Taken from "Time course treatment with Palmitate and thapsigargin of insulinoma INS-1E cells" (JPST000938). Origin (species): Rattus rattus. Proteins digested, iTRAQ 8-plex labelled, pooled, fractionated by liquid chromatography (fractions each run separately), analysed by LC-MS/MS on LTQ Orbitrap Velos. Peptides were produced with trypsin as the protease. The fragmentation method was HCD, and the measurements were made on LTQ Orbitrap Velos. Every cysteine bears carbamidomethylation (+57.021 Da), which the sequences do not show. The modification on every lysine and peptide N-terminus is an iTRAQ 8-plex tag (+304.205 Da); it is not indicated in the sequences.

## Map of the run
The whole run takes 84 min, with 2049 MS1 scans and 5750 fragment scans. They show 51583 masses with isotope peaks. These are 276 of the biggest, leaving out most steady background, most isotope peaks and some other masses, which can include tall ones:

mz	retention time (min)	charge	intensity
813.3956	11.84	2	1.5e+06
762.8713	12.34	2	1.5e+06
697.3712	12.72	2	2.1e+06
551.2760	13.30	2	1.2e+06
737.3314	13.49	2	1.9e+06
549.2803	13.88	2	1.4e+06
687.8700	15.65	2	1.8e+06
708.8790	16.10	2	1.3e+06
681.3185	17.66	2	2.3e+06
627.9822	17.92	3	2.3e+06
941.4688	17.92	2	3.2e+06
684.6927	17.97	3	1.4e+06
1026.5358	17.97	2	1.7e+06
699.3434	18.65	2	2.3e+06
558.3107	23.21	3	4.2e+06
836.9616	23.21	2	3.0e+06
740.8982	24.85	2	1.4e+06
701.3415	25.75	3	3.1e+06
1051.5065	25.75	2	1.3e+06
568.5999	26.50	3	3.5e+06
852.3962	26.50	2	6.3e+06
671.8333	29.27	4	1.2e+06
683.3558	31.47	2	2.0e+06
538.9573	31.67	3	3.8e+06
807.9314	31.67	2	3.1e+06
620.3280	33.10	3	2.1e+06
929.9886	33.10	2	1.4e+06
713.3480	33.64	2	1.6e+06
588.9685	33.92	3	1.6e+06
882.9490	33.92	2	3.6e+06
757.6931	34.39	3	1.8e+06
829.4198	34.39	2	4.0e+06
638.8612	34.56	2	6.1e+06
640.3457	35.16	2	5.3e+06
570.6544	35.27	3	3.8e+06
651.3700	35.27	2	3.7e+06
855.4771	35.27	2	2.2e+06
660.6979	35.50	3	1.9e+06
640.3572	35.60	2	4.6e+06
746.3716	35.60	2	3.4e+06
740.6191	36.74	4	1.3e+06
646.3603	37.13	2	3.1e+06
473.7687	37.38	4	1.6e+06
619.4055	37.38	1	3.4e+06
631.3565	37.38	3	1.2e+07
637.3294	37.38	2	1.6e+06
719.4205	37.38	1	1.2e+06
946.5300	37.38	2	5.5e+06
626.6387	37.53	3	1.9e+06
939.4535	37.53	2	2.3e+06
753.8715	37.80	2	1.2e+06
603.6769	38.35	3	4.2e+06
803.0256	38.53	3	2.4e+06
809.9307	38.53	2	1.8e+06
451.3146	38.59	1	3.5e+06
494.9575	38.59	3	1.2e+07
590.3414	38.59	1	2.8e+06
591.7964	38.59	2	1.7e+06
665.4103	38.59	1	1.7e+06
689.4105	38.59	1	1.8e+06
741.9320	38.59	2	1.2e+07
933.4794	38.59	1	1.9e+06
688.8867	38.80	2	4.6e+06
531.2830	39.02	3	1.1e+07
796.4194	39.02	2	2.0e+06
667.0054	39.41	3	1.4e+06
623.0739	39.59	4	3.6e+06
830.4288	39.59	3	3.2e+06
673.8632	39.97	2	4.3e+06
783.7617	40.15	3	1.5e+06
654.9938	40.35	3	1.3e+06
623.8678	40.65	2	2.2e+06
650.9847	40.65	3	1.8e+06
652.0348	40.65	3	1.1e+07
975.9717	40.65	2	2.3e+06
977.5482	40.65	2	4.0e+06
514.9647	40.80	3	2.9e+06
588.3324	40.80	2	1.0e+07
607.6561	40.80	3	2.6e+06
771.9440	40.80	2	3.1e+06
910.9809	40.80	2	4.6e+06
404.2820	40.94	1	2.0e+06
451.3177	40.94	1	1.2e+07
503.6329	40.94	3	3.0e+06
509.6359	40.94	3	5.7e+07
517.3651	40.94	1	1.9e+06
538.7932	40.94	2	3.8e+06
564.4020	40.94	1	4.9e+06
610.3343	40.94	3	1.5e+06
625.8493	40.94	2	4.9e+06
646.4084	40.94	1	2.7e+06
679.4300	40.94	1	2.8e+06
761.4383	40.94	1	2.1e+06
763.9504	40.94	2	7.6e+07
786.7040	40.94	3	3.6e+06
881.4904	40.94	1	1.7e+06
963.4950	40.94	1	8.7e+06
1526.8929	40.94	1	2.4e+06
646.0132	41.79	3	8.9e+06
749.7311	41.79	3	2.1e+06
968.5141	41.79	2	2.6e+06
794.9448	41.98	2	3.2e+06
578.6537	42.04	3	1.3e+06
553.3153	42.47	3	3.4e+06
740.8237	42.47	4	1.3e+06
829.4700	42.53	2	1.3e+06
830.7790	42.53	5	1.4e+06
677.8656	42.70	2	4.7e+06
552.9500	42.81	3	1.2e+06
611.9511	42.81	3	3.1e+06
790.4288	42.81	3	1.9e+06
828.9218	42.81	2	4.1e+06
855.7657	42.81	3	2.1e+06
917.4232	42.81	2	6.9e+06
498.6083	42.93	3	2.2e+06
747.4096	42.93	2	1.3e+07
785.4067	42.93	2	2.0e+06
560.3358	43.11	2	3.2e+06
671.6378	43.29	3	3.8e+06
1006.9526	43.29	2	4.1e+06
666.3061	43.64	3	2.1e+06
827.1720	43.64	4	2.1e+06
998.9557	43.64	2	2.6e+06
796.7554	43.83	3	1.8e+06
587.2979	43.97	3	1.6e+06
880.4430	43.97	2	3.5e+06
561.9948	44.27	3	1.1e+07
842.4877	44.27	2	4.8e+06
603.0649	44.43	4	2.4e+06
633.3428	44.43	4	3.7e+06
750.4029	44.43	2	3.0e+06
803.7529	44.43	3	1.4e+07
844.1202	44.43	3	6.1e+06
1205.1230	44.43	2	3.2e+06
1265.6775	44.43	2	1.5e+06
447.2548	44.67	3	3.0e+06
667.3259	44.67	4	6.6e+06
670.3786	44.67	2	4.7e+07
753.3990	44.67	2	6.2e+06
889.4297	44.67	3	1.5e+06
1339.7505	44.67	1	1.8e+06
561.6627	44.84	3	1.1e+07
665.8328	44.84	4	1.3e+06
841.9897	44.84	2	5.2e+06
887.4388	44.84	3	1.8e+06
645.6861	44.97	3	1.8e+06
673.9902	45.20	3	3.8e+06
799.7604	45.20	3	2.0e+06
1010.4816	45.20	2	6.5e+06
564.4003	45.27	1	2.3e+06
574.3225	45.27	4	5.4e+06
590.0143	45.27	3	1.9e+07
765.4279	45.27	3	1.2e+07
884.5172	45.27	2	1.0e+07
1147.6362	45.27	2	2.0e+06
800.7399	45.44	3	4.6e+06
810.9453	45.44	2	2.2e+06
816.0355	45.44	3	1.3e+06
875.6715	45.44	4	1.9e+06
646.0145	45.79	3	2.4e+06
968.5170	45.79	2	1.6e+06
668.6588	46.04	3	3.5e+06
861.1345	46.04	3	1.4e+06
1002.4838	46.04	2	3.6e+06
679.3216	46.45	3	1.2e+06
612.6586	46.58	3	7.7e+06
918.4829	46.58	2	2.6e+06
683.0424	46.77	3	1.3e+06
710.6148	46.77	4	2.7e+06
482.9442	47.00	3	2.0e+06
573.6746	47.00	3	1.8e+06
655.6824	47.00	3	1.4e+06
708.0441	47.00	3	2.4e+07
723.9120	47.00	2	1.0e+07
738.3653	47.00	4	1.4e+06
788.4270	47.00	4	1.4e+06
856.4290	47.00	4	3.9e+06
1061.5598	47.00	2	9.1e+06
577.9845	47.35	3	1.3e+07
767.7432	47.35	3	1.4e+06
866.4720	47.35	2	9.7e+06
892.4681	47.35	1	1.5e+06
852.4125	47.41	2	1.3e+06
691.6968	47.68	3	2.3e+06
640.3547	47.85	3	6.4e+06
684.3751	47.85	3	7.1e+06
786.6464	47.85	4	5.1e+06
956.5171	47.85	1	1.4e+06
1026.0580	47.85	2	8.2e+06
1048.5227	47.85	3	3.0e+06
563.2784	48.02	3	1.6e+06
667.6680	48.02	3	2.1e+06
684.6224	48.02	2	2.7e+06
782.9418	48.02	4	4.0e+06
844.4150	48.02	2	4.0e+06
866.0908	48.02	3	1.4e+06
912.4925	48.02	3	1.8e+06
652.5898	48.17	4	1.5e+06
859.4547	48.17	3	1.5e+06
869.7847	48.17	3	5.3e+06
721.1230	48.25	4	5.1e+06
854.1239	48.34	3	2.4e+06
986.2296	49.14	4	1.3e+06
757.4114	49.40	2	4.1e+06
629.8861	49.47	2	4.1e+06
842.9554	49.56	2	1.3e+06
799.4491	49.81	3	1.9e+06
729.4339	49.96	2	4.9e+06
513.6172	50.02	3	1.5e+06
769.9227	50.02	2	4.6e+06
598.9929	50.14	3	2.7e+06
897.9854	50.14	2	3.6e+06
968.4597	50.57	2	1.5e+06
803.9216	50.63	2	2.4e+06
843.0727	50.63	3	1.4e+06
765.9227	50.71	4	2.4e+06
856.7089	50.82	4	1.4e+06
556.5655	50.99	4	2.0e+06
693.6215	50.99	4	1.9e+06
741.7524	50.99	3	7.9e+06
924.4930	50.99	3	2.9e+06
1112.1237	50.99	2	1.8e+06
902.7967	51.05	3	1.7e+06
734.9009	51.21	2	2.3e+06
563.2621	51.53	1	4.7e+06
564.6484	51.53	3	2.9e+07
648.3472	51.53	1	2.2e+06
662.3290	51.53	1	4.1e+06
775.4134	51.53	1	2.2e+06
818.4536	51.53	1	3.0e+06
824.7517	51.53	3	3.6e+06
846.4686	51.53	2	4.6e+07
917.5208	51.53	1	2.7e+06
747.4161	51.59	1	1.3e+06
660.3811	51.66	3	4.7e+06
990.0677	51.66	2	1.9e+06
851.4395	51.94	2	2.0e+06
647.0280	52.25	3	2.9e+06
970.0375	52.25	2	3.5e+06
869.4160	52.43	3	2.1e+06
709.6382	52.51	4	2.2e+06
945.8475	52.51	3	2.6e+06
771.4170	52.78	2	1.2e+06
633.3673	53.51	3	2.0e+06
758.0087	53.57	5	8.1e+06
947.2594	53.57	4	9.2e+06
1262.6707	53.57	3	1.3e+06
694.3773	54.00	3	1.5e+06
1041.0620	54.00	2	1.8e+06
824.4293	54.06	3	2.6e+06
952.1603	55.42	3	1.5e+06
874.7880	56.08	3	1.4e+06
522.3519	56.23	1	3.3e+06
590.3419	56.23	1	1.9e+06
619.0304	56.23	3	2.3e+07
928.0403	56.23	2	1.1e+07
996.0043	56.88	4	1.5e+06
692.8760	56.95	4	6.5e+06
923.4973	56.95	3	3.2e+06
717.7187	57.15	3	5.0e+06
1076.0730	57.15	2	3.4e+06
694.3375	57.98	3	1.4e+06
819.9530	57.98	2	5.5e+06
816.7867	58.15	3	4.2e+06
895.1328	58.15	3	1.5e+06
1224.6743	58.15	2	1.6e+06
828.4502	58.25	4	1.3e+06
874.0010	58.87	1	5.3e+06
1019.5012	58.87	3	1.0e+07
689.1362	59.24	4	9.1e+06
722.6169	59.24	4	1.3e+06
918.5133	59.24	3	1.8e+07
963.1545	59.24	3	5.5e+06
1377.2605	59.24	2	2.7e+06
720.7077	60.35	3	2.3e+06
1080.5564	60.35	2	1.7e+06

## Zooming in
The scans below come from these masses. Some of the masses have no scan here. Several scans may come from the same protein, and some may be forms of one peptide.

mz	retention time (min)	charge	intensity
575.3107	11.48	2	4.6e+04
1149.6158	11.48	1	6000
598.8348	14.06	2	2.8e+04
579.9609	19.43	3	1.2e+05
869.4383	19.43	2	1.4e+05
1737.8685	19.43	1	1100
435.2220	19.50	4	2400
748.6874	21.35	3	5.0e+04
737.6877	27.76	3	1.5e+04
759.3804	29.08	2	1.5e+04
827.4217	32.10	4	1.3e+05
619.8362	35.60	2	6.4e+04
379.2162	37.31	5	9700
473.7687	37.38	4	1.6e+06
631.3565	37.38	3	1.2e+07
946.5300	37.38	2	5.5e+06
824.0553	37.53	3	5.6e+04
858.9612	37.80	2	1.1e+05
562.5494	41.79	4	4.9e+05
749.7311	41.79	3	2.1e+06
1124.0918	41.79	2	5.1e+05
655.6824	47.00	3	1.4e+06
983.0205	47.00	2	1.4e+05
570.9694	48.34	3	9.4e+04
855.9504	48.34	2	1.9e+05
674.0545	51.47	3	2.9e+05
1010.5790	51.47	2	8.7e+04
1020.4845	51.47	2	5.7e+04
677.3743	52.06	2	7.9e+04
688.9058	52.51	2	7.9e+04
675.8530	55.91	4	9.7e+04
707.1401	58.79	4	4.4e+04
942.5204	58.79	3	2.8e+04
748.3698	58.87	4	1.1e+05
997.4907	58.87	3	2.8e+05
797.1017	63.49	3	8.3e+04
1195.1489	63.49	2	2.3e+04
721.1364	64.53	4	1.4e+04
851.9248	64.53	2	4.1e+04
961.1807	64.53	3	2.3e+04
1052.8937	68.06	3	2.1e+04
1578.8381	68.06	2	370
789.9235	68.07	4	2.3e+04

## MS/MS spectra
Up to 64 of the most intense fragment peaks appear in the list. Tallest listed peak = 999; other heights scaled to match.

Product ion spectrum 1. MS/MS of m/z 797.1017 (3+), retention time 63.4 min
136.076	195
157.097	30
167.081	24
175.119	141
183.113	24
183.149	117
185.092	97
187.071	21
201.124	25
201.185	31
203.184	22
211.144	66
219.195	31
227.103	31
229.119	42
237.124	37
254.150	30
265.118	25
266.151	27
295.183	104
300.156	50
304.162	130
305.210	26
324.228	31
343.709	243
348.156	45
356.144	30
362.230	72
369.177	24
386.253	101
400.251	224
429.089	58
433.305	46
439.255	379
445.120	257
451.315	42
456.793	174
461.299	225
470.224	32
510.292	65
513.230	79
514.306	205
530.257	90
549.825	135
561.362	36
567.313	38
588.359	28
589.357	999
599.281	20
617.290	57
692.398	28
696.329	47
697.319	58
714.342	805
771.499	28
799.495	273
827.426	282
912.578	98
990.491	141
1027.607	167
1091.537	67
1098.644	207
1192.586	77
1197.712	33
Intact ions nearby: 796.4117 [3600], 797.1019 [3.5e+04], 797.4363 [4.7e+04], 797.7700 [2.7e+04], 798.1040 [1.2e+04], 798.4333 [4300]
Peak identities: b_3 (589.357) | y_6 (714.342) | internal PLLD (439.255) | y_7 (827.426) | b_5 (799.495) | b_2 (461.299) | b_8 (1098.644) | immonium Y (136.076) | b_7 (1027.607) | y_1 (175.119) | y_8 (990.491) | y_2 (304.162) | internal PL-CO (183.149) | b_6 (912.578) | internal PS (185.092) | y_4 (530.257) | y_4-NH3 (513.230) | y_10 (1192.586) | b_1 (362.230) | y_9 (1091.537) | internal PL (211.144) | internal PLLDA (510.292) | y_6-NH3 (697.319) | y_5 (617.290) | internal LDA (300.156) | y_6-H2O (696.329) | a_2 (433.305) | internal LD (229.119) | internal TY-CO (237.124) | a_3 (561.362) | b_9 (1197.712) | internal PE (227.103) | internal PLL (324.228) | internal PEE (356.144) | internal PS-CO (157.097) | a_5 (771.499) | whole tag (305.210) | internal VT (201.124) | internal TY (265.118) | internal VT-H2O (183.113) | internal PS-H2O (167.081) | internal DA (187.071) | y_5-H2O (599.281)
Proposed peptide: GVQPLLDAVTTYLPSPEER, 99%
Protein: Ribosome-releasing factor 2, mitochondrial (Gfm2, Q5BJP6, Rattus norvegicus)

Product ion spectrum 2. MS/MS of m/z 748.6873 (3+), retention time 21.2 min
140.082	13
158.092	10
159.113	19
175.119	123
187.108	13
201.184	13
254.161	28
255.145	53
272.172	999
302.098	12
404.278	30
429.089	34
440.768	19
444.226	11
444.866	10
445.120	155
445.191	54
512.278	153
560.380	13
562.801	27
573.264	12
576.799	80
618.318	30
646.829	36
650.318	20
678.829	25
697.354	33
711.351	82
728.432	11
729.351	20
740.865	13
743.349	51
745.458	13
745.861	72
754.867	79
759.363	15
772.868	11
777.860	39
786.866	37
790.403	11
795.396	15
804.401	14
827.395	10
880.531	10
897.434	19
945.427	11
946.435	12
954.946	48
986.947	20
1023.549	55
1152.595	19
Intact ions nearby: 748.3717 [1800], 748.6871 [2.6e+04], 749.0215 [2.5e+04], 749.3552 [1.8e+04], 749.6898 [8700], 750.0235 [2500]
Peak identities: y_2 (272.172) | b_6^2+ (512.278) | y_1 (175.119) | b_7^2+ (576.799) | b_6 (1023.549) | y_2-NH3 (255.145) | b_10^2+ (743.349) | b_11-H2O^2+ (777.860) | b_11^2+ (786.866) | b_1 (404.278) | y_2-H2O (254.161) | b_9^2+ (678.829) | b_8^2+ (650.318) | b_15^2+ (986.947) | b_7 (1152.595) | internal SV-CO (159.113) | y_7 (759.363) | internal SV (187.108) | b_2 (560.380) | b_4 (745.458) | internal ADD (302.098) | y_9 isotope (946.435) | y_5 (573.264) | b_4-NH3 (728.432) | y_9 (945.427) | y_1-NH3 (158.092) | b_12-H2O^2+ (827.395)
Proposed peptide: VRGQYDEM[Oxidation]GESVADDPR, 99%
Protein: Protein piccolo (Pclo, Q9JKS6, Rattus norvegicus)

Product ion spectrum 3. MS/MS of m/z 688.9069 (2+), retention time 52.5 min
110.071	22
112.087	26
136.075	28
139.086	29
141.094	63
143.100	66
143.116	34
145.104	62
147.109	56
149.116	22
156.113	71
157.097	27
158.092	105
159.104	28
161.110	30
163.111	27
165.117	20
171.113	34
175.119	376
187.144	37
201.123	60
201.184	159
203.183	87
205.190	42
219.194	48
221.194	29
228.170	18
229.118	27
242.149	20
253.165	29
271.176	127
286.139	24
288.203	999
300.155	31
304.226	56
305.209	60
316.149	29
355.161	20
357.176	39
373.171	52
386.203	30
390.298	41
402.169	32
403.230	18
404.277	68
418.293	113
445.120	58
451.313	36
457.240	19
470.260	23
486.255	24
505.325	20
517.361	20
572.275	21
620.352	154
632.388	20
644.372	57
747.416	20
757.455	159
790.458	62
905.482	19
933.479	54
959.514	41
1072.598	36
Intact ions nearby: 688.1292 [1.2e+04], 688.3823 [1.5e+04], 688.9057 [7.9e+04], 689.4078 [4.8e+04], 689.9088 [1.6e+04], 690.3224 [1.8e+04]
Peak identities: y_2 (288.203) | y_1 (175.119) | y_7 (757.455) | b_3 (620.352) | y_2-NH3 (271.176) | b_1 (418.293) | y_1-NH3 (158.092) | b_5 (790.458) | whole tag (305.209) | internal DI-CO (201.123) | y_6 (644.372) | internal SDIG (373.171) | y_9 (959.514) | a_1 (390.298) | internal GLAD (357.176) | internal IG-CO (143.116) | internal IG (171.113) | internal LAD (300.155) | y_3-NH3 (386.203) | internal SDI (316.149) | internal DI (229.118) | immonium R-NH3 (112.087) | internal DIG (286.139) | internal GLA (242.149) | b_2 (505.325) | y_4-NH3 (457.240) | y_3 (403.230)
Proposed peptide: ISDIGLADLR, 99%
Protein: ATP-binding cassette sub-family C member 5 (Abcc5, Q9QYM0, Rattus norvegicus)

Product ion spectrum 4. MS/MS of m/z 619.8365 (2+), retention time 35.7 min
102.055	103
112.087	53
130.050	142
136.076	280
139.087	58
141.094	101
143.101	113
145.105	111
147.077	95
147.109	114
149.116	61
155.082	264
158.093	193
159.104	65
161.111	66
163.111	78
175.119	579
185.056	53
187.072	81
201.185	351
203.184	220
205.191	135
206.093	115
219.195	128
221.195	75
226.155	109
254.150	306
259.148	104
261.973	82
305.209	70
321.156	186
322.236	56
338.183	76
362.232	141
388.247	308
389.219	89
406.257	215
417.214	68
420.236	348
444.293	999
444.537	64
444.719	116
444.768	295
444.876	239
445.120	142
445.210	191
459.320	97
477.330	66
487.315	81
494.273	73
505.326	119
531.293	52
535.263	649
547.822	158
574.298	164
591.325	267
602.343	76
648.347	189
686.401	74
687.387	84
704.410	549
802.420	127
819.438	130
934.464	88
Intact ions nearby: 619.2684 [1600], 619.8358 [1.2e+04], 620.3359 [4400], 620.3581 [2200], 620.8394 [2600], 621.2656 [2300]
Peak identities: b_2 (535.263) | y_1 (175.119) | y_6 (704.410) | b_1 (420.236) | internal PGV (254.150) | immonium Y (136.076) | y_5 (591.325) | y_1-NH3 (158.093) | b_3 (648.347) | y_2-NH3 (321.156) | y_5-NH3 (574.298) | y_7 (819.438) | b_5 (802.420) | y_6-NH3 (687.387) | y_2 (338.183) | y_4 (494.273) | whole tag (305.209) | internal PGVY (417.214) | immonium R-NH3 (112.087)
Proposed peptide: DDLPGVYR, 99%
Protein: SKI3 subunit of superkiller complex (Skic3, D3ZL50, Rattus norvegicus)

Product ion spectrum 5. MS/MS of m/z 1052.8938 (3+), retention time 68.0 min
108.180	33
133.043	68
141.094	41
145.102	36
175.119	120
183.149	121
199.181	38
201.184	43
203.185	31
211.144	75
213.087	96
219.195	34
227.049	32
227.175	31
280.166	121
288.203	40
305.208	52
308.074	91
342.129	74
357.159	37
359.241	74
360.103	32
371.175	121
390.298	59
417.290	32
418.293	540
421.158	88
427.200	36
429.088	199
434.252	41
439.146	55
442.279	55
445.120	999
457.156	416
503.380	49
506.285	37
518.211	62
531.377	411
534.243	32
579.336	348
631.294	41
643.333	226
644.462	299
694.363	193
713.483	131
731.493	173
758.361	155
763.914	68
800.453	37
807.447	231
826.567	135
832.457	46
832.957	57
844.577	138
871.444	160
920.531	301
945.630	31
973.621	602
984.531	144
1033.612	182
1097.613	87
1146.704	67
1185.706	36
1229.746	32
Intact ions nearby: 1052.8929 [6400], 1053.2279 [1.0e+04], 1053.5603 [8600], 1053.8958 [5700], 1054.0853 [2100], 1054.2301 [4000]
Peak identities: b_6 (973.621) | b_1 (418.293) | internal PDED (457.156) | b_2 (531.377) | y_5-CH4SO (579.336) | y_8-CH4SO (920.531) | b_3 (644.462) | y_7-CH4SO (807.447) | y_5 (643.333) | y_6-CH4SO (694.363) | y_9-CH4SO (1033.612) | b_4 (731.493) | y_7 (871.444) | y_6 (758.361) | y_8 (984.531) | b_5 (844.577) | b_5-H2O (826.567) | b_4-H2O (713.483) | internal PL-CO (183.149) | y_6-NH3^2+ (371.175) | y_1 (175.119) | internal PD (213.087) | internal CM[Oxidation] (308.074) | internal LCM[Oxidation] (421.158) | y_9 (1097.613) | internal PL (211.144) | internal EPD (342.129) | y_3 (359.241) | immonium C(cam) (133.043) | y_10-CH4SO (1146.704) | internal PLCM[Oxidation] (518.211) | a_1 (390.298) | y_4-CH4SO (442.279) | whole tag (305.208) | a_2 (503.380) | internal PLCM[Oxidation]L (631.294) | y_2 (288.203) | internal IL-CO (199.181) | b_8 (1185.706) | internal DED (360.103) | internal LCM[Oxidation]L (534.243) | internal IL (227.175) | a_6 (945.630)
Proposed peptide: LILSLEPDEDPLCM[Oxidation]LLLIDHM[Oxidation]ALR, 99%
Protein: Ribosome quality control complex subunit TCF25 (Tcf25, A0A8I6ASZ5, Rattus norvegicus)

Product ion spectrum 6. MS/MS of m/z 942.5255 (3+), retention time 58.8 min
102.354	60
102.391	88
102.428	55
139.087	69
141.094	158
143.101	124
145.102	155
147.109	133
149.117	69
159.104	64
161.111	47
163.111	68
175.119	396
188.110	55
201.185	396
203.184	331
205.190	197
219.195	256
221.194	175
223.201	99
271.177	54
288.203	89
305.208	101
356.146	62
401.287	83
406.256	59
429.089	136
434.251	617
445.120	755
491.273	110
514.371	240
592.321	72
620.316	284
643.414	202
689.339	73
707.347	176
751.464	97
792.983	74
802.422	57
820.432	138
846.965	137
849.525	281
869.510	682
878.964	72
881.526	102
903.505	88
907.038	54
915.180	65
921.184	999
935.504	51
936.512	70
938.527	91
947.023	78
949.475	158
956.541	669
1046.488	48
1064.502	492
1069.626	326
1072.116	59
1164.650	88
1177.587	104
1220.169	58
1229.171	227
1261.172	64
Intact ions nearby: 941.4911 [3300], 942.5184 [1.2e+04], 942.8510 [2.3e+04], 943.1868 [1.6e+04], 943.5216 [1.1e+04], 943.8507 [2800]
Peak identities: precursor-CH4SO^3+ (921.184) | y_7 (869.510) | y_8 (956.541) | b_1 (434.251) | b_7 (1064.502) | y_1 (175.119) | y_9 (1069.626) | b_3 (620.316) | y_12-CH4SO^2+ (849.525) | y_4 (514.371) | y_5 (643.414) | b_4 (707.347) | b_6 (949.475) | b_5 (820.432) | b_2 (491.273) | b_8 (1177.587) | y_12^2+ (881.526) | whole tag (305.208) | y_10^2+ (751.464) | y_8-H2O (938.527) | y_2 (288.203) | y_3 (401.287) | b_4-H2O (689.339) | a_3 (592.321) | b_10^2+ (878.964) | precursor-H2O^3+ (936.512) | b_17-NH3^2+ (1261.172) | internal PEE (356.146) | a_1 (406.256) | b_5-H2O (802.422) | y_2-NH3 (271.177) | b_11^2+ (935.504) | b_7-H2O (1046.488)
Proposed peptide: EGESLEDLM[Oxidation]KLSPEELLLR, 90%
Protein: Lymphocyte cytosolic protein 1 (Lcp1, A0A8I6G984, Rattus norvegicus)

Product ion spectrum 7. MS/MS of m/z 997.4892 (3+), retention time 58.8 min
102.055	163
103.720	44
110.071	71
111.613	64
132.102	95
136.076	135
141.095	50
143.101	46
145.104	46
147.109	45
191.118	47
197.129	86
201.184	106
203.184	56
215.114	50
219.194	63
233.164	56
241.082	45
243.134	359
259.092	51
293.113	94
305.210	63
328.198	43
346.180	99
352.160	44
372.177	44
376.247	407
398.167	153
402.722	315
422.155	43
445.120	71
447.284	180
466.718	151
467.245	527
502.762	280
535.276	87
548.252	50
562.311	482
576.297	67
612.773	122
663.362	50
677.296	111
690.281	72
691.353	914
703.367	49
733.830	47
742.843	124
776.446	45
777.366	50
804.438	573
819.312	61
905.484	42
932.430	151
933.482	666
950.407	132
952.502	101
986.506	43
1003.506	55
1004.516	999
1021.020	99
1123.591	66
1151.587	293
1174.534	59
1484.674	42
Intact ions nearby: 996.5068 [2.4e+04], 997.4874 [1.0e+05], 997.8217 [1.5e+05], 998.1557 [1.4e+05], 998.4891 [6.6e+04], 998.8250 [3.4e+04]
Peak identities: b_7 (1004.516) | b_4 (691.353) | b_6 (933.482) | b_5 (804.438) | b_3 (562.311) | b_1 (376.247) | y_2-H2O (243.134) | b_8 (1151.587) | b_2 (447.284) | immonium E (102.055) | internal PAGGD (398.167) | immonium Y (136.076) | y_9 (950.407) | y_14^2+ (742.843) | b_17^2+ (952.502) | b_18^2+ (1021.020) | y_1 (132.102) | internal YE (293.113) | internal PGSRH (535.276) | immonium H (110.071) | a_8 (1123.591) | whole tag (305.210) | internal EE (259.092) | a_4 (663.362) | y_14-H2O^2+ (733.830) | a_5 (776.446) | internal EE-H2O (241.082) | y_3-H2O (372.177) | internal YEE (422.155) | b_7-H2O (986.506) | y_14 (1484.674) | a_6 (905.484)
Proposed peptide: AADELEAFLGGGAPGSRHPAGGDYEEL, 90%
Protein: Rab-like protein 6 (Rabl6, A6JT87, Rattus norvegicus)

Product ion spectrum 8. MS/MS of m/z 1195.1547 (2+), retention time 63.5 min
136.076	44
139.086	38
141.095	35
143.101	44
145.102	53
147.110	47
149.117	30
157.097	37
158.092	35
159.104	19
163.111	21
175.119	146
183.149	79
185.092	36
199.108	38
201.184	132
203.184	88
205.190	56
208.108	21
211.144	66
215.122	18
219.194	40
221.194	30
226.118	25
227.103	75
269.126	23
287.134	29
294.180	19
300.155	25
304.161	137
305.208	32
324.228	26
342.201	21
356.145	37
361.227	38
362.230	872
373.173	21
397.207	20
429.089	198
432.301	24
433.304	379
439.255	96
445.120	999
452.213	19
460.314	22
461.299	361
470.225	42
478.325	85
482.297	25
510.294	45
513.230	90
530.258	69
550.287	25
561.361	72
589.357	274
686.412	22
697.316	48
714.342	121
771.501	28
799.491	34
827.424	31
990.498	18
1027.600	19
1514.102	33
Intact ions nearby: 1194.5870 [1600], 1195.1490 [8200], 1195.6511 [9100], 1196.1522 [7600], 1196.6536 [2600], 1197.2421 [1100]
The same neutral mass as scan 1, in a different charge state and at about the same time. The peaks in common include scan 1's b_5, b_7, y_1, y_2, y_4, y_6, y_7 and y_8.
Peak identities: b_1 (362.230) | a_2 (433.304) | b_2 (461.299) | b_3 (589.357) | y_1 (175.119) | y_2 (304.161) | y_6 (714.342) | internal PLLD (439.255) | y_4-NH3 (513.230) | internal PL-CO (183.149) | internal PE (227.103) | a_3 (561.361) | y_4 (530.258) | internal PL (211.144) | y_6-NH3 (697.316) | internal PLLDA (510.294) | immonium Y (136.076) | internal PE-CO (199.108) | internal PEE (356.145) | internal PS-CO (157.097) | internal PS (185.092) | y_1-NH3 (158.092) | b_5 (799.491) | whole tag (305.208) | y_7 (827.424) | y_2-NH3 (287.134) | a_5 (771.501) | internal PLL (324.228) | internal QP (226.118) | internal LDA (300.155) | b_4 (686.412) | internal LLD (342.201) | b_7 (1027.600) | y_8 (990.498)
Proposed peptide: GVQPLLDAVTTYLPSPEER, 90%
Protein: Ribosome-releasing factor 2, mitochondrial (Gfm2, Q5BJP6, Rattus norvegicus)

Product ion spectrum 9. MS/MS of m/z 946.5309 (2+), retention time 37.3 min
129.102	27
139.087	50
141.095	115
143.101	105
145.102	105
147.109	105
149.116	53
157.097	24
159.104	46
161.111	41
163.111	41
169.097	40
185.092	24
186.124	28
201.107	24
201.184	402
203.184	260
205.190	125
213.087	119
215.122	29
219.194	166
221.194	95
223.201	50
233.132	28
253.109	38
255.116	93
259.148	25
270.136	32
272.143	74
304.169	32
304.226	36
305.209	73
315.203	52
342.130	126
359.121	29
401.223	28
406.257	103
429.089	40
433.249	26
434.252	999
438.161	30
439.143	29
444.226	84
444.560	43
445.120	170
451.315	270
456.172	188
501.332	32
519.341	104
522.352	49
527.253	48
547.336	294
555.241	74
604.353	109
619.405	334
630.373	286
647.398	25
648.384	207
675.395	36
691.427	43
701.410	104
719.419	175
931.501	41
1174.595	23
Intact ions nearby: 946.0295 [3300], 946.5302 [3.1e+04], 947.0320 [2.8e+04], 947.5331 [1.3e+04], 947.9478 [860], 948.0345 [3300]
Peak identities: b_1 (434.252) | y_3 (619.405) | b_2 (547.336) | b_3-H2O (630.373) | y_1 (451.315) | b_3 (648.384) | internal PDEN (456.172) | b_4 (719.419) | internal PDE (342.130) | internal PD (213.087) | a_2 (519.341) | b_4-H2O (701.410) | a_1 (406.257) | internal PDENV (555.241) | whole tag (305.209) | y_2 (522.352) | a_4 (691.427) | b_6 (931.501) | internal AP (169.097) | internal DEN (359.121) | internal PD-CO (185.092)
Proposed peptide: ELTAPDENVPAK, 99%
Protein: DNA topoisomerase 1 (Top1, Q9WUL0, Rattus norvegicus)

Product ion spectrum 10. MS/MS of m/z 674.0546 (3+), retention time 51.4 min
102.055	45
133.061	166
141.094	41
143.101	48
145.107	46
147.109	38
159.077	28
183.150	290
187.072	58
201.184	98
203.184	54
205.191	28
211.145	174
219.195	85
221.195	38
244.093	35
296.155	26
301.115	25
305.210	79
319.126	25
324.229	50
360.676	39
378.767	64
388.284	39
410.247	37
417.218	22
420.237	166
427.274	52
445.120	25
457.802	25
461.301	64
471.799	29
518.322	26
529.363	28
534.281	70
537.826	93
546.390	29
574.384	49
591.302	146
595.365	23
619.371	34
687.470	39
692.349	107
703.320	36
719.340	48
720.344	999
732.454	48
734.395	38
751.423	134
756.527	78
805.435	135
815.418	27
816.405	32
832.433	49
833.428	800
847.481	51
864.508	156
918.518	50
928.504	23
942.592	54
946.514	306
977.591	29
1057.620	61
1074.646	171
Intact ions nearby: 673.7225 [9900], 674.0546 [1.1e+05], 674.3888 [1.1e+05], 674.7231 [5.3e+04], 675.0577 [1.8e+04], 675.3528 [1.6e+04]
Peak identities: b_4 (720.344) | b_5 (833.428) | b_6 (946.514) | internal LP-CO (183.150) | internal LP (211.145) | y_7 (1074.646) | y_1 (133.061) | b_1 (420.237) | y_5 (864.508) | b_3 (591.302) | a_5 (805.435) | y_4 (751.423) | a_4 (692.349) | y_7^2+ (537.826) | whole tag (305.210) | internal PILK (756.527) | b_2 (534.281) | y_7-NH3 (1057.620) | internal GE (187.072) | internal PILKGE (942.592) | y_5-NH3 (847.481) | internal LLP (324.229) | a_6 (918.518) | internal LKGE (732.454) | immonium E (102.055) | y_4-NH3 (734.395) | b_4-NH3 (703.320) | y_2-H2O (244.093) | internal KGE (619.371) | b_5-NH3 (816.405) | internal LK (546.390) | y_6 (977.591) | internal GE-CO (159.077) | b_5-H2O (815.418) | y_3 (319.126) | y_3-H2O (301.115) | b_6-H2O (928.504)
Proposed peptide: DNGELLPILKGEN, 99%
Protein: Glutaredoxin-3 (Glrx3, Q9JLZ1, Rattus norvegicus)

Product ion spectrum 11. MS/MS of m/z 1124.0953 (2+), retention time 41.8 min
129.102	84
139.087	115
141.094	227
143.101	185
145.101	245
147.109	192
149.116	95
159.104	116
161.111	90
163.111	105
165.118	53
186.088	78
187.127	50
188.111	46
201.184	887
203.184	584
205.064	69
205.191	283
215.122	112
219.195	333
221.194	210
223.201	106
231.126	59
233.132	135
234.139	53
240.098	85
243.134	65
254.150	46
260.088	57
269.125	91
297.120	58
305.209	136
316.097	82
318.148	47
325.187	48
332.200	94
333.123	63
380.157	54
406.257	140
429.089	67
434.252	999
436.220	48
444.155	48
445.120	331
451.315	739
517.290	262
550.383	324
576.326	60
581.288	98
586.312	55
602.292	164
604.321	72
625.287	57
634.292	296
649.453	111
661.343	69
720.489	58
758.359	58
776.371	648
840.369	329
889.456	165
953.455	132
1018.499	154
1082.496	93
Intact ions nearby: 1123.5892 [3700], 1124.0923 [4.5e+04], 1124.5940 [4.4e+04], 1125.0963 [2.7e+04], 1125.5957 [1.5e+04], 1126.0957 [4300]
Peak identities: b_1 (434.252) | y_1 (451.315) | b_5-CH4SO (776.371) | b_5 (840.369) | y_2 (550.383) | b_2-CH4SO (517.290) | b_6-CH4SO (889.456) | b_7-CH4SO (1018.499) | a_1 (406.257) | whole tag (305.209) | b_6 (953.455) | y_3 (649.453) | b_2 (581.288) | b_7 (1082.496) | b_3-CH4SO (604.321) | b_4-CH4SO (661.343) | internal QGM[Oxidation] (333.123) | y_4 (720.489) | internal SGD (260.088) | internal GM[Oxidation]L (318.148)
Proposed peptide: EM[Oxidation]SGDLEQGM[Oxidation]LAVVK, 99%
Protein: Annexin (Anxa11, F7FLB7, Rattus norvegicus)

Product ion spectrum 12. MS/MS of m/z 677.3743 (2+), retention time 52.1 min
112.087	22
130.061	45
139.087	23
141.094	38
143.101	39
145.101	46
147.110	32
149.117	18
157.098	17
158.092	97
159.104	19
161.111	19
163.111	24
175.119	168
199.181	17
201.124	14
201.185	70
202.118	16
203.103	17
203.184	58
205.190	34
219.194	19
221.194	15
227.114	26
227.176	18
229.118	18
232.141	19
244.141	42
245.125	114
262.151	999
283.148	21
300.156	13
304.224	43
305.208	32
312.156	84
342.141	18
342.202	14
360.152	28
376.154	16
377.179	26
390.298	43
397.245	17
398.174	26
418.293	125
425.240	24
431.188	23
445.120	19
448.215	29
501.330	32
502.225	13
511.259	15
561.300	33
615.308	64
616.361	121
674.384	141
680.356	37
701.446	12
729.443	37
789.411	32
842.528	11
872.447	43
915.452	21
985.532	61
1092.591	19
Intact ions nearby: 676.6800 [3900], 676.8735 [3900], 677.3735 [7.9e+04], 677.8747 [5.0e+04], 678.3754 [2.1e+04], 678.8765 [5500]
Peak identities: y_2 (262.151) | y_1 (175.119) | y_6 (674.384) | b_1 (418.293) | b_3-CH4SO (616.361) | y_2-NH3 (245.125) | y_1-NH3 (158.092) | y_8-CH4SO (872.447) | a_1 (390.298) | y_2-H2O (244.141) | b_4-CH4SO (729.443) | b_3 (680.356) | y_5 (561.300) | whole tag (305.208) | b_2-CH4SO (501.330) | y_7 (789.411) | y_4 (448.215) | y_3-NH3 (360.152) | y_3 (377.179) | y_4-NH3 (431.188) | immonium R-NH3 (112.087) | b_7 (1092.591) | internal LL (227.176) | internal DL (229.118) | internal LL-CO (199.181) | internal M[Oxidation]DL (376.154) | internal DL-CO (201.124) | internal DLL (342.202) | internal LAD (300.156) | b_5-CH4SO (842.528)
Proposed peptide: LM[Oxidation]DLLADSR, 90%
Protein: General vesicular transport factor p115 (Uso1, P41542, Rattus norvegicus)

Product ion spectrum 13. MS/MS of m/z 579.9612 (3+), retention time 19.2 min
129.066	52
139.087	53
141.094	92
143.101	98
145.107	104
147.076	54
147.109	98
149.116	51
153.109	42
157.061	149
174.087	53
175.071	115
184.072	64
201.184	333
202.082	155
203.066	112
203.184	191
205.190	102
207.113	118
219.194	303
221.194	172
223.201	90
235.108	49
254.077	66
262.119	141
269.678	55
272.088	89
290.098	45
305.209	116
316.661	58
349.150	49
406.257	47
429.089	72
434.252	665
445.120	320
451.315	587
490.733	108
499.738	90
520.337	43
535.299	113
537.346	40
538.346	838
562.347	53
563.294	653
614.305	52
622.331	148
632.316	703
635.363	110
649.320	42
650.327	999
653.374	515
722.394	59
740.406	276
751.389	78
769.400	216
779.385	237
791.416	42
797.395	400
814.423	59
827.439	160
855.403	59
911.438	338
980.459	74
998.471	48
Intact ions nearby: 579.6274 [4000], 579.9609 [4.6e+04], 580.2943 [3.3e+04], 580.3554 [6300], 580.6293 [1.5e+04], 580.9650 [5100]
Peak identities: b_3 (650.327) | y_2 (538.346) | b_3-H2O (632.316) | b_1 (434.252) | b_2 (563.294) | y_1 (451.315) | y_3 (653.374) | b_4 (797.395) | b_5 (911.438) | y_4 (740.406) | b_4-H2O (779.385) | a_4 (769.400) | y_5 (827.439) | internal NS (202.082) | internal SS-H2O (157.061) | a_3 (622.331) | internal FN (262.119) | internal SF-CO (207.113) | whole tag (305.209) | internal SS (175.071) | a_2 (535.299) | internal SD (203.066) | y_3-H2O (635.363) | internal SSD-H2O (272.088) | b_6-H2O (980.459) | internal NS-H2O (184.072) | y_4-H2O (722.394) | y_2^2+ (269.678) | internal SS-CO (147.076) | internal NS-CO (174.087) | internal SFN (349.150) | internal SF (235.108) | b_6 (998.471) | a_1 (406.257) | internal SSD (290.098) | y_2-H2O (520.337)
Proposed peptide: EESFNSSDSK, 99%
Protein: Ribosome quality control complex subunit NEMF (Nemf, A0A8I6A9M7, Rattus norvegicus)

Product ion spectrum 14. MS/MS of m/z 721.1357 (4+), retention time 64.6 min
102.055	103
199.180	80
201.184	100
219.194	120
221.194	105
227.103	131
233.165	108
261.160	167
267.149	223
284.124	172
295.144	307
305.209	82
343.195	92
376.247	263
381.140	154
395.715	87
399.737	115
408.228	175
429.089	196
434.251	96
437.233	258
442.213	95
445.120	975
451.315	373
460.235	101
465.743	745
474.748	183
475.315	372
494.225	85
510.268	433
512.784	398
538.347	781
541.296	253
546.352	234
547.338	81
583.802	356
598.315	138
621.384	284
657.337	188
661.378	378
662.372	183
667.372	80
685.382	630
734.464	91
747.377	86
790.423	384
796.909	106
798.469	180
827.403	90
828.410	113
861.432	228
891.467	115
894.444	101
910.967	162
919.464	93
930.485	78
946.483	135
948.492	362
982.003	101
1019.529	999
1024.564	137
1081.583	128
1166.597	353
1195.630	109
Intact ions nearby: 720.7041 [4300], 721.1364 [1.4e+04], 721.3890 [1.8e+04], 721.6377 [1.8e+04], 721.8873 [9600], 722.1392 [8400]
Peak identities: b_8 (1019.529) | y_2 (538.347) | y_3 (685.382) | y_6^2+ (512.784) | b_5 (790.423) | b_4 (661.378) | y_1 (451.315) | b_2 (475.315) | b_7 (948.492) | b_9 (1166.597) | internal FF (295.144) | y_3-CH4SO (621.384) | b_1 (376.247) | y_7^2+ (541.296) | b_3 (546.352) | internal FF-CO (267.149) | b_4 isotope (662.372) | y_4 (798.469) | internal FFL (408.228) | internal GPE (284.124) | y_2-NH3^2+ (261.160) | y_8^2+ (598.315) | y_6 (1024.564) | internal PE (227.103) | y_7 (1081.583) | y_4^2+ (399.737) | b_6 (891.467) | y_8 (1195.630) | immonium E (102.055) | internal FFF (442.213) | y_3^2+ (343.195) | y_4-CH4SO (734.464) | whole tag (305.209) | y_3-H2O (667.372) | b_7-H2O (930.485)
Proposed peptide: AVAN[Deamidated]ETGAFFFLINGPEIM[Oxidation]SK, 98%
Protein: Transitional endoplasmic reticulum ATPase (Vcp, P46462, Rattus norvegicus)

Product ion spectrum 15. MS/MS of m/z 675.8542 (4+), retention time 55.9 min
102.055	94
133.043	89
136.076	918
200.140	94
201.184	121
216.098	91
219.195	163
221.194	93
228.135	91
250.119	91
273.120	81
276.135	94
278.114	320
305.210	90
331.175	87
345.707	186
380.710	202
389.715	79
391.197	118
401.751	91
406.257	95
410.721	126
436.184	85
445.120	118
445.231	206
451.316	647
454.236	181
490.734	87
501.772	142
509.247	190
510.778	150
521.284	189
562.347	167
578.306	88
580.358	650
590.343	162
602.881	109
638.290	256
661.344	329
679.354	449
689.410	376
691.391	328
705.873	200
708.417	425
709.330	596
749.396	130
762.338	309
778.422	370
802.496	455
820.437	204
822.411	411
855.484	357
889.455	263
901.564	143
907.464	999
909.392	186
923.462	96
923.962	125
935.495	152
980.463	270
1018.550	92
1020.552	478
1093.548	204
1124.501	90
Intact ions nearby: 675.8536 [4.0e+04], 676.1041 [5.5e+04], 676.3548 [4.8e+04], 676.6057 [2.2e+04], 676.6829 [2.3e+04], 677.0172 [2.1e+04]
Peak identities: b_6 (907.464) | immonium Y (136.076) | y_2 (580.358) | y_1 (451.316) | b_7 (1020.552) | b_4 (679.354) | y_3 (708.417) | b_5 (778.422) | y_4 (855.484) | b_4-H2O (661.344) | y_3-NH3 (691.391) | internal YN (278.114) | b_6-H2O (889.455) | b_2 (521.284) | y_3-H2O^2+ (345.707) | y_2-H2O (562.347) | internal IYN (391.197) | b_1 (406.257) | internal FQ (276.135) | immonium E (102.055) | internal NL-CO (200.140) | y_5 (1018.550) | internal NL (228.135) | internal YN-CO (250.119) | whole tag (305.210) | b_3 (578.306) | internal SANY (436.184) | internal SAN (273.120)
Proposed peptide: TDGTVEIYNLSANYFQEK, 99%
Protein: U3 small nucleolar RNA-associated protein 4 homolog (Utp4, Q5I0C9, Rattus norvegicus)
Apparently also in the isolation window: TVDEACLLLAEYNGR [z=3] - y_4 (509.247) | y_5 (638.290) | y_6 (709.330) | b_4 (749.396) | b_5 (820.437) | y_7 (822.411) | y_8 (935.495) | b_6 (980.463) | b_7 (1093.548)

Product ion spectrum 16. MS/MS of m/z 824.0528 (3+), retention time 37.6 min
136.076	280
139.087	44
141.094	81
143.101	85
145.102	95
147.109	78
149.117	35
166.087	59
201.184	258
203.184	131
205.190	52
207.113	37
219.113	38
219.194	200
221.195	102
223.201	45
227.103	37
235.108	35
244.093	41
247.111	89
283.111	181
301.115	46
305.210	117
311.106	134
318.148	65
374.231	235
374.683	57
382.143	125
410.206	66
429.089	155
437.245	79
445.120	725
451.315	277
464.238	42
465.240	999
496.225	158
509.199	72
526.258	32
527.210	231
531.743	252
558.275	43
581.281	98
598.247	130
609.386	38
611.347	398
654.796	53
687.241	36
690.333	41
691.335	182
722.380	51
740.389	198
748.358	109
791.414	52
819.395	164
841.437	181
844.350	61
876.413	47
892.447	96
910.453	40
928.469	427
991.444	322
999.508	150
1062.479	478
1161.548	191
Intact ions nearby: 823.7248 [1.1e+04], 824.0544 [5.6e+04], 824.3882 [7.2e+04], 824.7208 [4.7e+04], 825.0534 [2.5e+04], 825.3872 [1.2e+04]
Peak identities: b_1 (465.240) | b_8 (1062.479) | y_5 (928.469) | y_2 (611.347) | b_7 (991.444) | immonium Y (136.076) | y_1 (451.315) | internal PEGAGD (527.210) | y_3 (740.389) | b_9 (1161.548) | b_3 (691.335) | internal M[Oxidation]Y-CO (283.111) | y_4 (841.437) | b_5 (819.395) | y_6 (999.508) | internal M[Oxidation]Y (311.106) | internal M[Oxidation]YA (382.143) | whole tag (305.210) | b_4 (748.358) | internal VM[Oxidation] (247.111) | a_1 (437.245) | internal AVM[Oxidation] (318.148) | y_3-H2O (722.380) | b_6 (876.413) | internal GAGD (301.115) | internal AGD (244.093) | y_5-H2O (910.453) | internal VM[Oxidation]-CO (219.113) | internal YA-CO (207.113) | internal PE (227.103) | internal YA (235.108)
Proposed peptide: CPEGAGDAVM[Oxidation]YASTECK, 99%
Protein: Kelch-like ECH-associated protein 1 (Keap1, P57790, Rattus norvegicus)

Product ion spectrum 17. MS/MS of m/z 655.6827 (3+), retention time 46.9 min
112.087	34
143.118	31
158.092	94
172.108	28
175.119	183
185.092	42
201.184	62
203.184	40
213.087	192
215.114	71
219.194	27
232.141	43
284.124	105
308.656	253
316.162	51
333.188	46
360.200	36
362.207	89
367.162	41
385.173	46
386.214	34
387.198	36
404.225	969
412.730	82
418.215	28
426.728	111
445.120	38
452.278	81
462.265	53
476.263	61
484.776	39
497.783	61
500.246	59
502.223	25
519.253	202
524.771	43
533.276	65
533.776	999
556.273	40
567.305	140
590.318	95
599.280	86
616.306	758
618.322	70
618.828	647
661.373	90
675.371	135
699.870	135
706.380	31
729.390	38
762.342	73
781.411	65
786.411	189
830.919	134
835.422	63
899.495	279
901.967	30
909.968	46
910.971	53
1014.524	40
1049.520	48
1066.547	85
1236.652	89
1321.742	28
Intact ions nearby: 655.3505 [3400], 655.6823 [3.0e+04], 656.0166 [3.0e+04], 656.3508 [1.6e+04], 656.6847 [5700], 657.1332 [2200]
Peak identities: b_6^2+ (533.776) | y_4 (404.225) | y_6 (616.306) | b_8^2+ (618.828) | y_9 (899.495) | y_6^2+ (308.656) | y_5 (519.253) | internal PD (213.087) | y_8 (786.411) | y_1 (175.119) | b_2 (567.305) | b_9^2+ (675.371) | y_13^2+ (699.870) | b_4^2+ (426.728) | internal PDA (284.124) | b_7^2+ (590.318) | y_1-NH3 (158.092) | b_8 (1236.652) | b_3^2+ (362.207) | y_6-NH3 (599.280) | b_6 (1066.547) | b_1 (452.278) | y_2-NH3 (215.114) | b_11^2+ (781.411) | b_4-NH3 (835.422) | b_5^2+ (476.263) | internal DREV (500.246) | y_3-NH3 (316.162) | b_6-NH3 (1049.520) | internal PDAT (385.173) | y_3 (333.188) | y_2 (232.141) | b_6-H2O^2+ (524.771) | internal PD-CO (185.092) | y_10 (1014.524) | y_7 (729.390) | y_4-NH3 (387.198) | immonium R-NH3 (112.087) | y_4-H2O (386.214) | b_3-NH3 (706.380) | b_4-NH3^2+ (418.215) | y_5-NH3 (502.223)
Proposed peptide: FDREVDIGIPDATGR, 99%
Protein: Transitional endoplasmic reticulum ATPase (Vcp, P46462, Rattus norvegicus)

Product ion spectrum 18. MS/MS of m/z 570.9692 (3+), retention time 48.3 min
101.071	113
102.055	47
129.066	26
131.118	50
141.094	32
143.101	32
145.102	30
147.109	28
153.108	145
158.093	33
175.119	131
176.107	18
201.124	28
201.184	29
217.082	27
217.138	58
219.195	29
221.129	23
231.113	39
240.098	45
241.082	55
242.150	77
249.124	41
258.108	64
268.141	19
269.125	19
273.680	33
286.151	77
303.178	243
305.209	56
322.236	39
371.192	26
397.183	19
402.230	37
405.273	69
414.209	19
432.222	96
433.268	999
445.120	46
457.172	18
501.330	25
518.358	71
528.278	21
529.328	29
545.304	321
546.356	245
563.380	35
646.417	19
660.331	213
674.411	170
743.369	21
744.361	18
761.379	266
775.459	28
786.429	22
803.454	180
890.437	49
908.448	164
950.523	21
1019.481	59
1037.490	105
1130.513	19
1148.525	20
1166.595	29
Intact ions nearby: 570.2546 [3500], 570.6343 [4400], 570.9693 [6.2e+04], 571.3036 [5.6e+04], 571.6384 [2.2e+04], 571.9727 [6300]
Peak identities: b_1 (433.268) | y_4 (545.304) | y_6 (761.379) | b_2 (546.356) | y_2 (303.178) | y_5 (660.331) | b_4 (803.454) | b_3 (674.411) | y_7 (908.448) | y_1 (175.119) | immonium Q (101.071) | y_8 (1037.490) | y_3 (432.222) | internal LQ (242.150) | y_2-NH3 (286.151) | a_2 (518.358) | a_1 (405.273) | internal QE (258.108) | y_8-H2O (1019.481) | whole tag (305.209) | y_7-H2O (890.437) | immonium E (102.055) | internal QE-H2O (240.098) | internal FT (249.124) | internal FT-H2O (231.113) | y_1-NH3 (158.093) | b_7 (1166.595) | b_2-NH3 (529.328) | a_4 (775.459) | internal TD (217.082) | internal LQE (371.192) | internal FT-CO (221.129) | b_4-NH3 (786.429) | y_6-H2O (743.369) | y_4-NH3 (528.278) | b_5 (950.523) | y_9-NH3 (1148.525) | a_3 (646.417) | y_3-H2O (414.209) | y_6-H2O isotope (744.361)
Proposed peptide: QLQEFTDLEQR, 99%
Protein: Protein phosphatase 1 regulatory subunit 37 (Ppp1r37, B2RYF1, Rattus norvegicus)

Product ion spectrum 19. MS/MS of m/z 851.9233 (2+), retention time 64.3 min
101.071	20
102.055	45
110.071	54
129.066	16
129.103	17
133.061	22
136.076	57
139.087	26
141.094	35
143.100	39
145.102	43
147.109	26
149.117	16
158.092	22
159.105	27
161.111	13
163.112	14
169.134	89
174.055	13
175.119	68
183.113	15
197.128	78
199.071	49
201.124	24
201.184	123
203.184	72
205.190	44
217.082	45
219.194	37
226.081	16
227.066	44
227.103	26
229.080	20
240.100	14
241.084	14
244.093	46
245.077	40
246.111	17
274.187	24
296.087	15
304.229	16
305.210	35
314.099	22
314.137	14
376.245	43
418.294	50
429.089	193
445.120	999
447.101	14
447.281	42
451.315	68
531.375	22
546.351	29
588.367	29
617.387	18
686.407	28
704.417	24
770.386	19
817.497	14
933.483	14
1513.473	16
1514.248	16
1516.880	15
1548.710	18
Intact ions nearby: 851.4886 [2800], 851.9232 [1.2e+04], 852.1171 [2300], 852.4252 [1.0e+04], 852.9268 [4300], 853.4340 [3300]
Peak identities: no assignments
Proposed peptide: no peptide assigned

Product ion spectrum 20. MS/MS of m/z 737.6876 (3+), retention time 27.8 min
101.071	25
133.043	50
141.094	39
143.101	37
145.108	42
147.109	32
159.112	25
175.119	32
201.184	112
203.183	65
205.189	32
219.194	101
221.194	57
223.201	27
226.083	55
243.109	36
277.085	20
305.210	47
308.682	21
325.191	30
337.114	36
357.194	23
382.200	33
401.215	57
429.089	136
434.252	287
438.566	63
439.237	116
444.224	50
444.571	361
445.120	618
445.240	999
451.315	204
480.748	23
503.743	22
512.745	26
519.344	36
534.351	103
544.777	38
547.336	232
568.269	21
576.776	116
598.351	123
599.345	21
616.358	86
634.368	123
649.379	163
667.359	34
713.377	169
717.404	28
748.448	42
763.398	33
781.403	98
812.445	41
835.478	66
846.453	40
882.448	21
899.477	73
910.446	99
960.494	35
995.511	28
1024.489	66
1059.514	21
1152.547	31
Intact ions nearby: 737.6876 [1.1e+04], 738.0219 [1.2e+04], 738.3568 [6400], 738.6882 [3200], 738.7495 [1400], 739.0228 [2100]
Peak identities: b_1 (434.252) | b_2 (547.336) | y_1 (451.315) | y_3 (713.377) | y_3-CH4SO (649.379) | y_2 (598.351) | b_3 (634.368) | y_2-CH4SO (534.351) | b_5 (910.446) | b_4 (781.403) | b_3-H2O (616.358) | y_5 (899.477) | y_5-CH4SO (835.478) | b_6 (1024.489) | immonium C(cam) (133.043) | whole tag (305.210) | y_4-CH4SO (748.448) | y_4 (812.445) | b_5-CH4SO (846.453) | a_2 (519.344) | b_6-CH4SO (960.494) | b_4-H2O (763.398) | b_7 (1152.547) | y_3-CH4SO^2+ (325.191) | b_4-CH4SO (717.404) | y_6-CH4SO (995.511) | immonium Q (101.071) | y_3^2+ (357.194) | y_5-NH3 (882.448) | y_2 isotope (599.345) | y_6 (1059.514)
Proposed peptide: ELSM[Oxidation]ENQCSVDM[Oxidation]K, 99%
Protein: RING-type E3 ubiquitin transferase (Rc3h1, A0A8I5ZR20, Rattus norvegicus)

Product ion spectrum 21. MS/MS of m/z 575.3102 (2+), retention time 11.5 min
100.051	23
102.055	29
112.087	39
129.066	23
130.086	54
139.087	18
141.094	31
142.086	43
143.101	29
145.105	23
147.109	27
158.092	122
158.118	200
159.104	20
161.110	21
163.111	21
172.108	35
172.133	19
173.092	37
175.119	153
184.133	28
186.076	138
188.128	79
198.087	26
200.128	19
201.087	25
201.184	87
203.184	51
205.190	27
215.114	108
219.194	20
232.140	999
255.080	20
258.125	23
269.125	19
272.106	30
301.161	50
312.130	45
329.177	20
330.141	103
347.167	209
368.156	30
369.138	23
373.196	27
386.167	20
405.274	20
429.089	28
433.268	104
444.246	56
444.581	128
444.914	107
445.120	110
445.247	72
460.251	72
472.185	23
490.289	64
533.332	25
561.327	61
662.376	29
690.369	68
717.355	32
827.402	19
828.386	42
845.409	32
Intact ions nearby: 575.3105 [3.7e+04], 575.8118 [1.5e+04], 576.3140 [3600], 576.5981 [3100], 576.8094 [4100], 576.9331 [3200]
Peak identities: y_2 (232.140) | y_3 (347.167) | y_1 (175.119) | y_1-NH3 (158.092) | y_2-NH3 (215.114) | b_1 (433.268) | y_3-NH3 (330.141) | y_4 (460.251) | b_4 (690.369) | b_2 (490.289) | b_3 (561.327) | immonium R-NH3 (112.087) | internal AE-CO (173.092) | y_7 (717.355) | a_4 (662.376) | immonium E (102.055) | a_3 (533.332) | internal AE (201.087) | internal GA (129.066) | a_1 (405.274)
Proposed peptide: QGAEIDGR, 99%
Protein: Nucleolin (Ncl, P13383, Rattus norvegicus)

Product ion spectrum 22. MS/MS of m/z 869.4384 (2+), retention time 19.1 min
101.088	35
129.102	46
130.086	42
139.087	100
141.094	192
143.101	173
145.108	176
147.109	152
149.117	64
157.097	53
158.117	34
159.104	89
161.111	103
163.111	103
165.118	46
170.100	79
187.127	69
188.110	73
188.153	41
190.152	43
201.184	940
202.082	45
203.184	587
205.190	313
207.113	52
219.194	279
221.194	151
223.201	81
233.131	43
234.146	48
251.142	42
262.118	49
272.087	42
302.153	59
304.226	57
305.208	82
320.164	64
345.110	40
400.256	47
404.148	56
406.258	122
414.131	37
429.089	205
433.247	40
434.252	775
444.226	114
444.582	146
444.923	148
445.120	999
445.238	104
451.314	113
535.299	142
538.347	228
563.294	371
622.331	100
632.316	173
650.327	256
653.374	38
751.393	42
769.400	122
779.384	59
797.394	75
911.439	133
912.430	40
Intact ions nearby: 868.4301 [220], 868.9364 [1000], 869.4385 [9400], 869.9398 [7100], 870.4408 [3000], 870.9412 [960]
The same neutral mass as scan 13, at another charge and at about the same time. Recurring here: that scan's b_1, b_2, b_3, b_4, b_5, y_1, y_2 and y_3.
Peak identities: b_1 (434.252) | b_2 (563.294) | b_3 (650.327) | y_2 (538.347) | b_3-H2O (632.316) | a_2 (535.299) | b_5 (911.439) | a_1 (406.258) | a_4 (769.400) | y_1 (451.314) | a_3 (622.331) | whole tag (305.208) | b_4 (797.394) | b_4-H2O (779.384) | b_5 isotope (912.430) | y_3 (653.374)
Proposed peptide: EESFNSSDSK, 99%
Protein: Ribosome quality control complex subunit NEMF (Nemf, A0A8I6A9M7, Rattus norvegicus)

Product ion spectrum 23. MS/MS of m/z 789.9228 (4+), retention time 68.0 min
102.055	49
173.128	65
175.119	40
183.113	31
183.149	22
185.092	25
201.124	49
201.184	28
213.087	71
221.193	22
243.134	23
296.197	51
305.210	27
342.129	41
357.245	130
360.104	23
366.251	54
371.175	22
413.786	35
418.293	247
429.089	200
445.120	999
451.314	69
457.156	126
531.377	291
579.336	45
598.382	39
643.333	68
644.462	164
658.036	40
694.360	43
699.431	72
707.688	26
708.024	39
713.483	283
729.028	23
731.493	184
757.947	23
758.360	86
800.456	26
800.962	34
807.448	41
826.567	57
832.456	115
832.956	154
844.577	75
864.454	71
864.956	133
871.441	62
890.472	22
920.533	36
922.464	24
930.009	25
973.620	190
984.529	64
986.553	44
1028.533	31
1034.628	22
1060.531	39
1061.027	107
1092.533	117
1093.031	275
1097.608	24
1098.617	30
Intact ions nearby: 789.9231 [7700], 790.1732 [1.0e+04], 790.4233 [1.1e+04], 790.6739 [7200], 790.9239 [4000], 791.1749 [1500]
The same neutral mass as scan 5, at another charge and at about the same time. Shared peaks include that scan's b_5, b_6, y_1, y_5, y_6, y_7, y_8 and y_9.
Peak identities: b_2 (531.377) | b_4-H2O (713.483) | y_18^2+ isotope (1093.031) | b_1 (418.293) | b_6 (973.620) | b_4 (731.493) | b_3 (644.462) | y_14-CH4SO^2+ isotope (832.956) | y_14^2+ isotope (864.956) | internal PDED (457.156) | y_18^2+ (1092.533) | y_14-CH4SO^2+ (832.456) | y_6 (758.360) | b_5 (844.577) | y_14^2+ (864.454) | y_5 (643.333) | y_8 (984.529) | y_7 (871.441) | b_5-H2O (826.567) | immonium E (102.055) | y_5-CH4SO (579.336) | y_6-CH4SO (694.360) | y_7-CH4SO (807.448) | internal EPD (342.129) | y_1 (175.119) | y_18-CH4SO^2+ (1060.531) | y_8-CH4SO (920.533) | y_9 isotope (1098.617) | whole tag (305.210) | y_9 (1097.608) | internal DED (360.104) | y_6-NH3^2+ (371.175)
Proposed peptide: LILSLEPDEDPLCM[Oxidation]LLLIDHM[Oxidation]ALR, 99%
Protein: Ribosome quality control complex subunit TCF25 (Tcf25, A0A8I6ASZ5, Rattus norvegicus)

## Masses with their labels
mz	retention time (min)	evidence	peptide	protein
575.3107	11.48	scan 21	QGAEIDGR	Ncl
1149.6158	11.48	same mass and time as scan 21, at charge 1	QGAEIDGR	Ncl
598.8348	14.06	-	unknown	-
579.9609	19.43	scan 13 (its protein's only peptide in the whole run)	EESFNSSDSK	Nemf (rests on one peptide)
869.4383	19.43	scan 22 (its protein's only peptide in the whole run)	EESFNSSDSK	Nemf (rests on one peptide)
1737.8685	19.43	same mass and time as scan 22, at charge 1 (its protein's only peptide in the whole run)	EESFNSSDSK	Nemf (rests on one peptide)
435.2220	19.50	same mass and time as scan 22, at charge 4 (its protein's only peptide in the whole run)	EESFNSSDSK	Nemf (rests on one peptide)
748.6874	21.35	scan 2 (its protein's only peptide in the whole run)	VRGQYDEM[Oxidation]GESVADDPR	Pclo (rests on one peptide)
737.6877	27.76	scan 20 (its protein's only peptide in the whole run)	ELSM[Oxidation]ENQCSVDM[Oxidation]K	Rc3h1 (rests on one peptide)
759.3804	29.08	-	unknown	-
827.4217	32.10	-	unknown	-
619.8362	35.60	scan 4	DDLPGVYR	Skic3
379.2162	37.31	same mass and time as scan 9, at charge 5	ELTAPDENVPAK	Top1
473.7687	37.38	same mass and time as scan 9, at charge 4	ELTAPDENVPAK	Top1
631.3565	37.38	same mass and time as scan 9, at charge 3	ELTAPDENVPAK	Top1
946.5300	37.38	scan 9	ELTAPDENVPAK	Top1
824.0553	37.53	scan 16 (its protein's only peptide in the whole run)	CPEGAGDAVM[Oxidation]YASTECK	Keap1 (rests on one peptide)
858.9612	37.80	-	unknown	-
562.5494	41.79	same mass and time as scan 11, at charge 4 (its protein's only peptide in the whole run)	EM[Oxidation]SGDLEQGM[Oxidation]LAVVK	Anxa11 (rests on one peptide)
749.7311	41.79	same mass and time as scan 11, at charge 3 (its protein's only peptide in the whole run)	EM[Oxidation]SGDLEQGM[Oxidation]LAVVK	Anxa11 (rests on one peptide)
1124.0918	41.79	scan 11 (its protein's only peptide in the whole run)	EM[Oxidation]SGDLEQGM[Oxidation]LAVVK	Anxa11 (rests on one peptide)
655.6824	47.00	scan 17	FDREVDIGIPDATGR	Vcp
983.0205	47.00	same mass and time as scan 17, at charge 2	FDREVDIGIPDATGR	Vcp
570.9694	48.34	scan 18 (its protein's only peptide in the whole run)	QLQEFTDLEQR	Ppp1r37 (rests on one peptide)
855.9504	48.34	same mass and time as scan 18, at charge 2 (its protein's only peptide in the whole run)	QLQEFTDLEQR	Ppp1r37 (rests on one peptide)
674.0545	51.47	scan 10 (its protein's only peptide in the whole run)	DNGELLPILKGEN	Glrx3 (rests on one peptide)
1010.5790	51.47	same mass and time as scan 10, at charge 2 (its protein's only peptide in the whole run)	DNGELLPILKGEN	Glrx3 (rests on one peptide)
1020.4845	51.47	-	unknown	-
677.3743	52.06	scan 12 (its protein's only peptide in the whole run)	LM[Oxidation]DLLADSR	Uso1 (rests on one peptide)
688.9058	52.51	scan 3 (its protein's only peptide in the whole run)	ISDIGLADLR	Abcc5 (rests on one peptide)
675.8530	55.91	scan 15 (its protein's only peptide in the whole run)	TDGTVEIYNLSANYFQEK	Utp4 (rests on one peptide)
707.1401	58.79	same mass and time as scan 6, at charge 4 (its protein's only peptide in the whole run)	EGESLEDLM[Oxidation]KLSPEELLLR	Lcp1 (rests on one peptide)
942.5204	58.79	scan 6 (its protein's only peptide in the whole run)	EGESLEDLM[Oxidation]KLSPEELLLR	Lcp1 (rests on one peptide)
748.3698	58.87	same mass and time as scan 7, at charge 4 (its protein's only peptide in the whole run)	AADELEAFLGGGAPGSRHPAGGDYEEL	Rabl6 (rests on one peptide)
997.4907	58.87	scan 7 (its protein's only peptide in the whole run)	AADELEAFLGGGAPGSRHPAGGDYEEL	Rabl6 (rests on one peptide)
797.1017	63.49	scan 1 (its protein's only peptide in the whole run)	GVQPLLDAVTTYLPSPEER	Gfm2 (rests on one peptide)
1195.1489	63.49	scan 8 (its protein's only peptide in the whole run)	GVQPLLDAVTTYLPSPEER	Gfm2 (rests on one peptide)
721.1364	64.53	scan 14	AVAN[Deamidated]ETGAFFFLINGPEIM[Oxidation]SK	Vcp
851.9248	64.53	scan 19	unknown	-
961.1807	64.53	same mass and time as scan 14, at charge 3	AVAN[Deamidated]ETGAFFFLINGPEIM[Oxidation]SK	Vcp
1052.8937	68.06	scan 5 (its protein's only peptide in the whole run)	LILSLEPDEDPLCM[Oxidation]LLLIDHM[Oxidation]ALR	Tcf25 (rests on one peptide)
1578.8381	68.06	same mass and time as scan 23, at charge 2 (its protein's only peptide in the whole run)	LILSLEPDEDPLCM[Oxidation]LLLIDHM[Oxidation]ALR	Tcf25 (rests on one peptide)
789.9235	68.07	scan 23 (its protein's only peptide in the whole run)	LILSLEPDEDPLCM[Oxidation]LLLIDHM[Oxidation]ALR	Tcf25 (rests on one peptide)

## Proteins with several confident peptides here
- Scans 14 and 17: 2 peptides of Transitional endoplasmic reticulum ATPase (Vcp, P46462, Rattus norvegicus). These scans cover residues 257-277 and 363-377 of its 806 residues.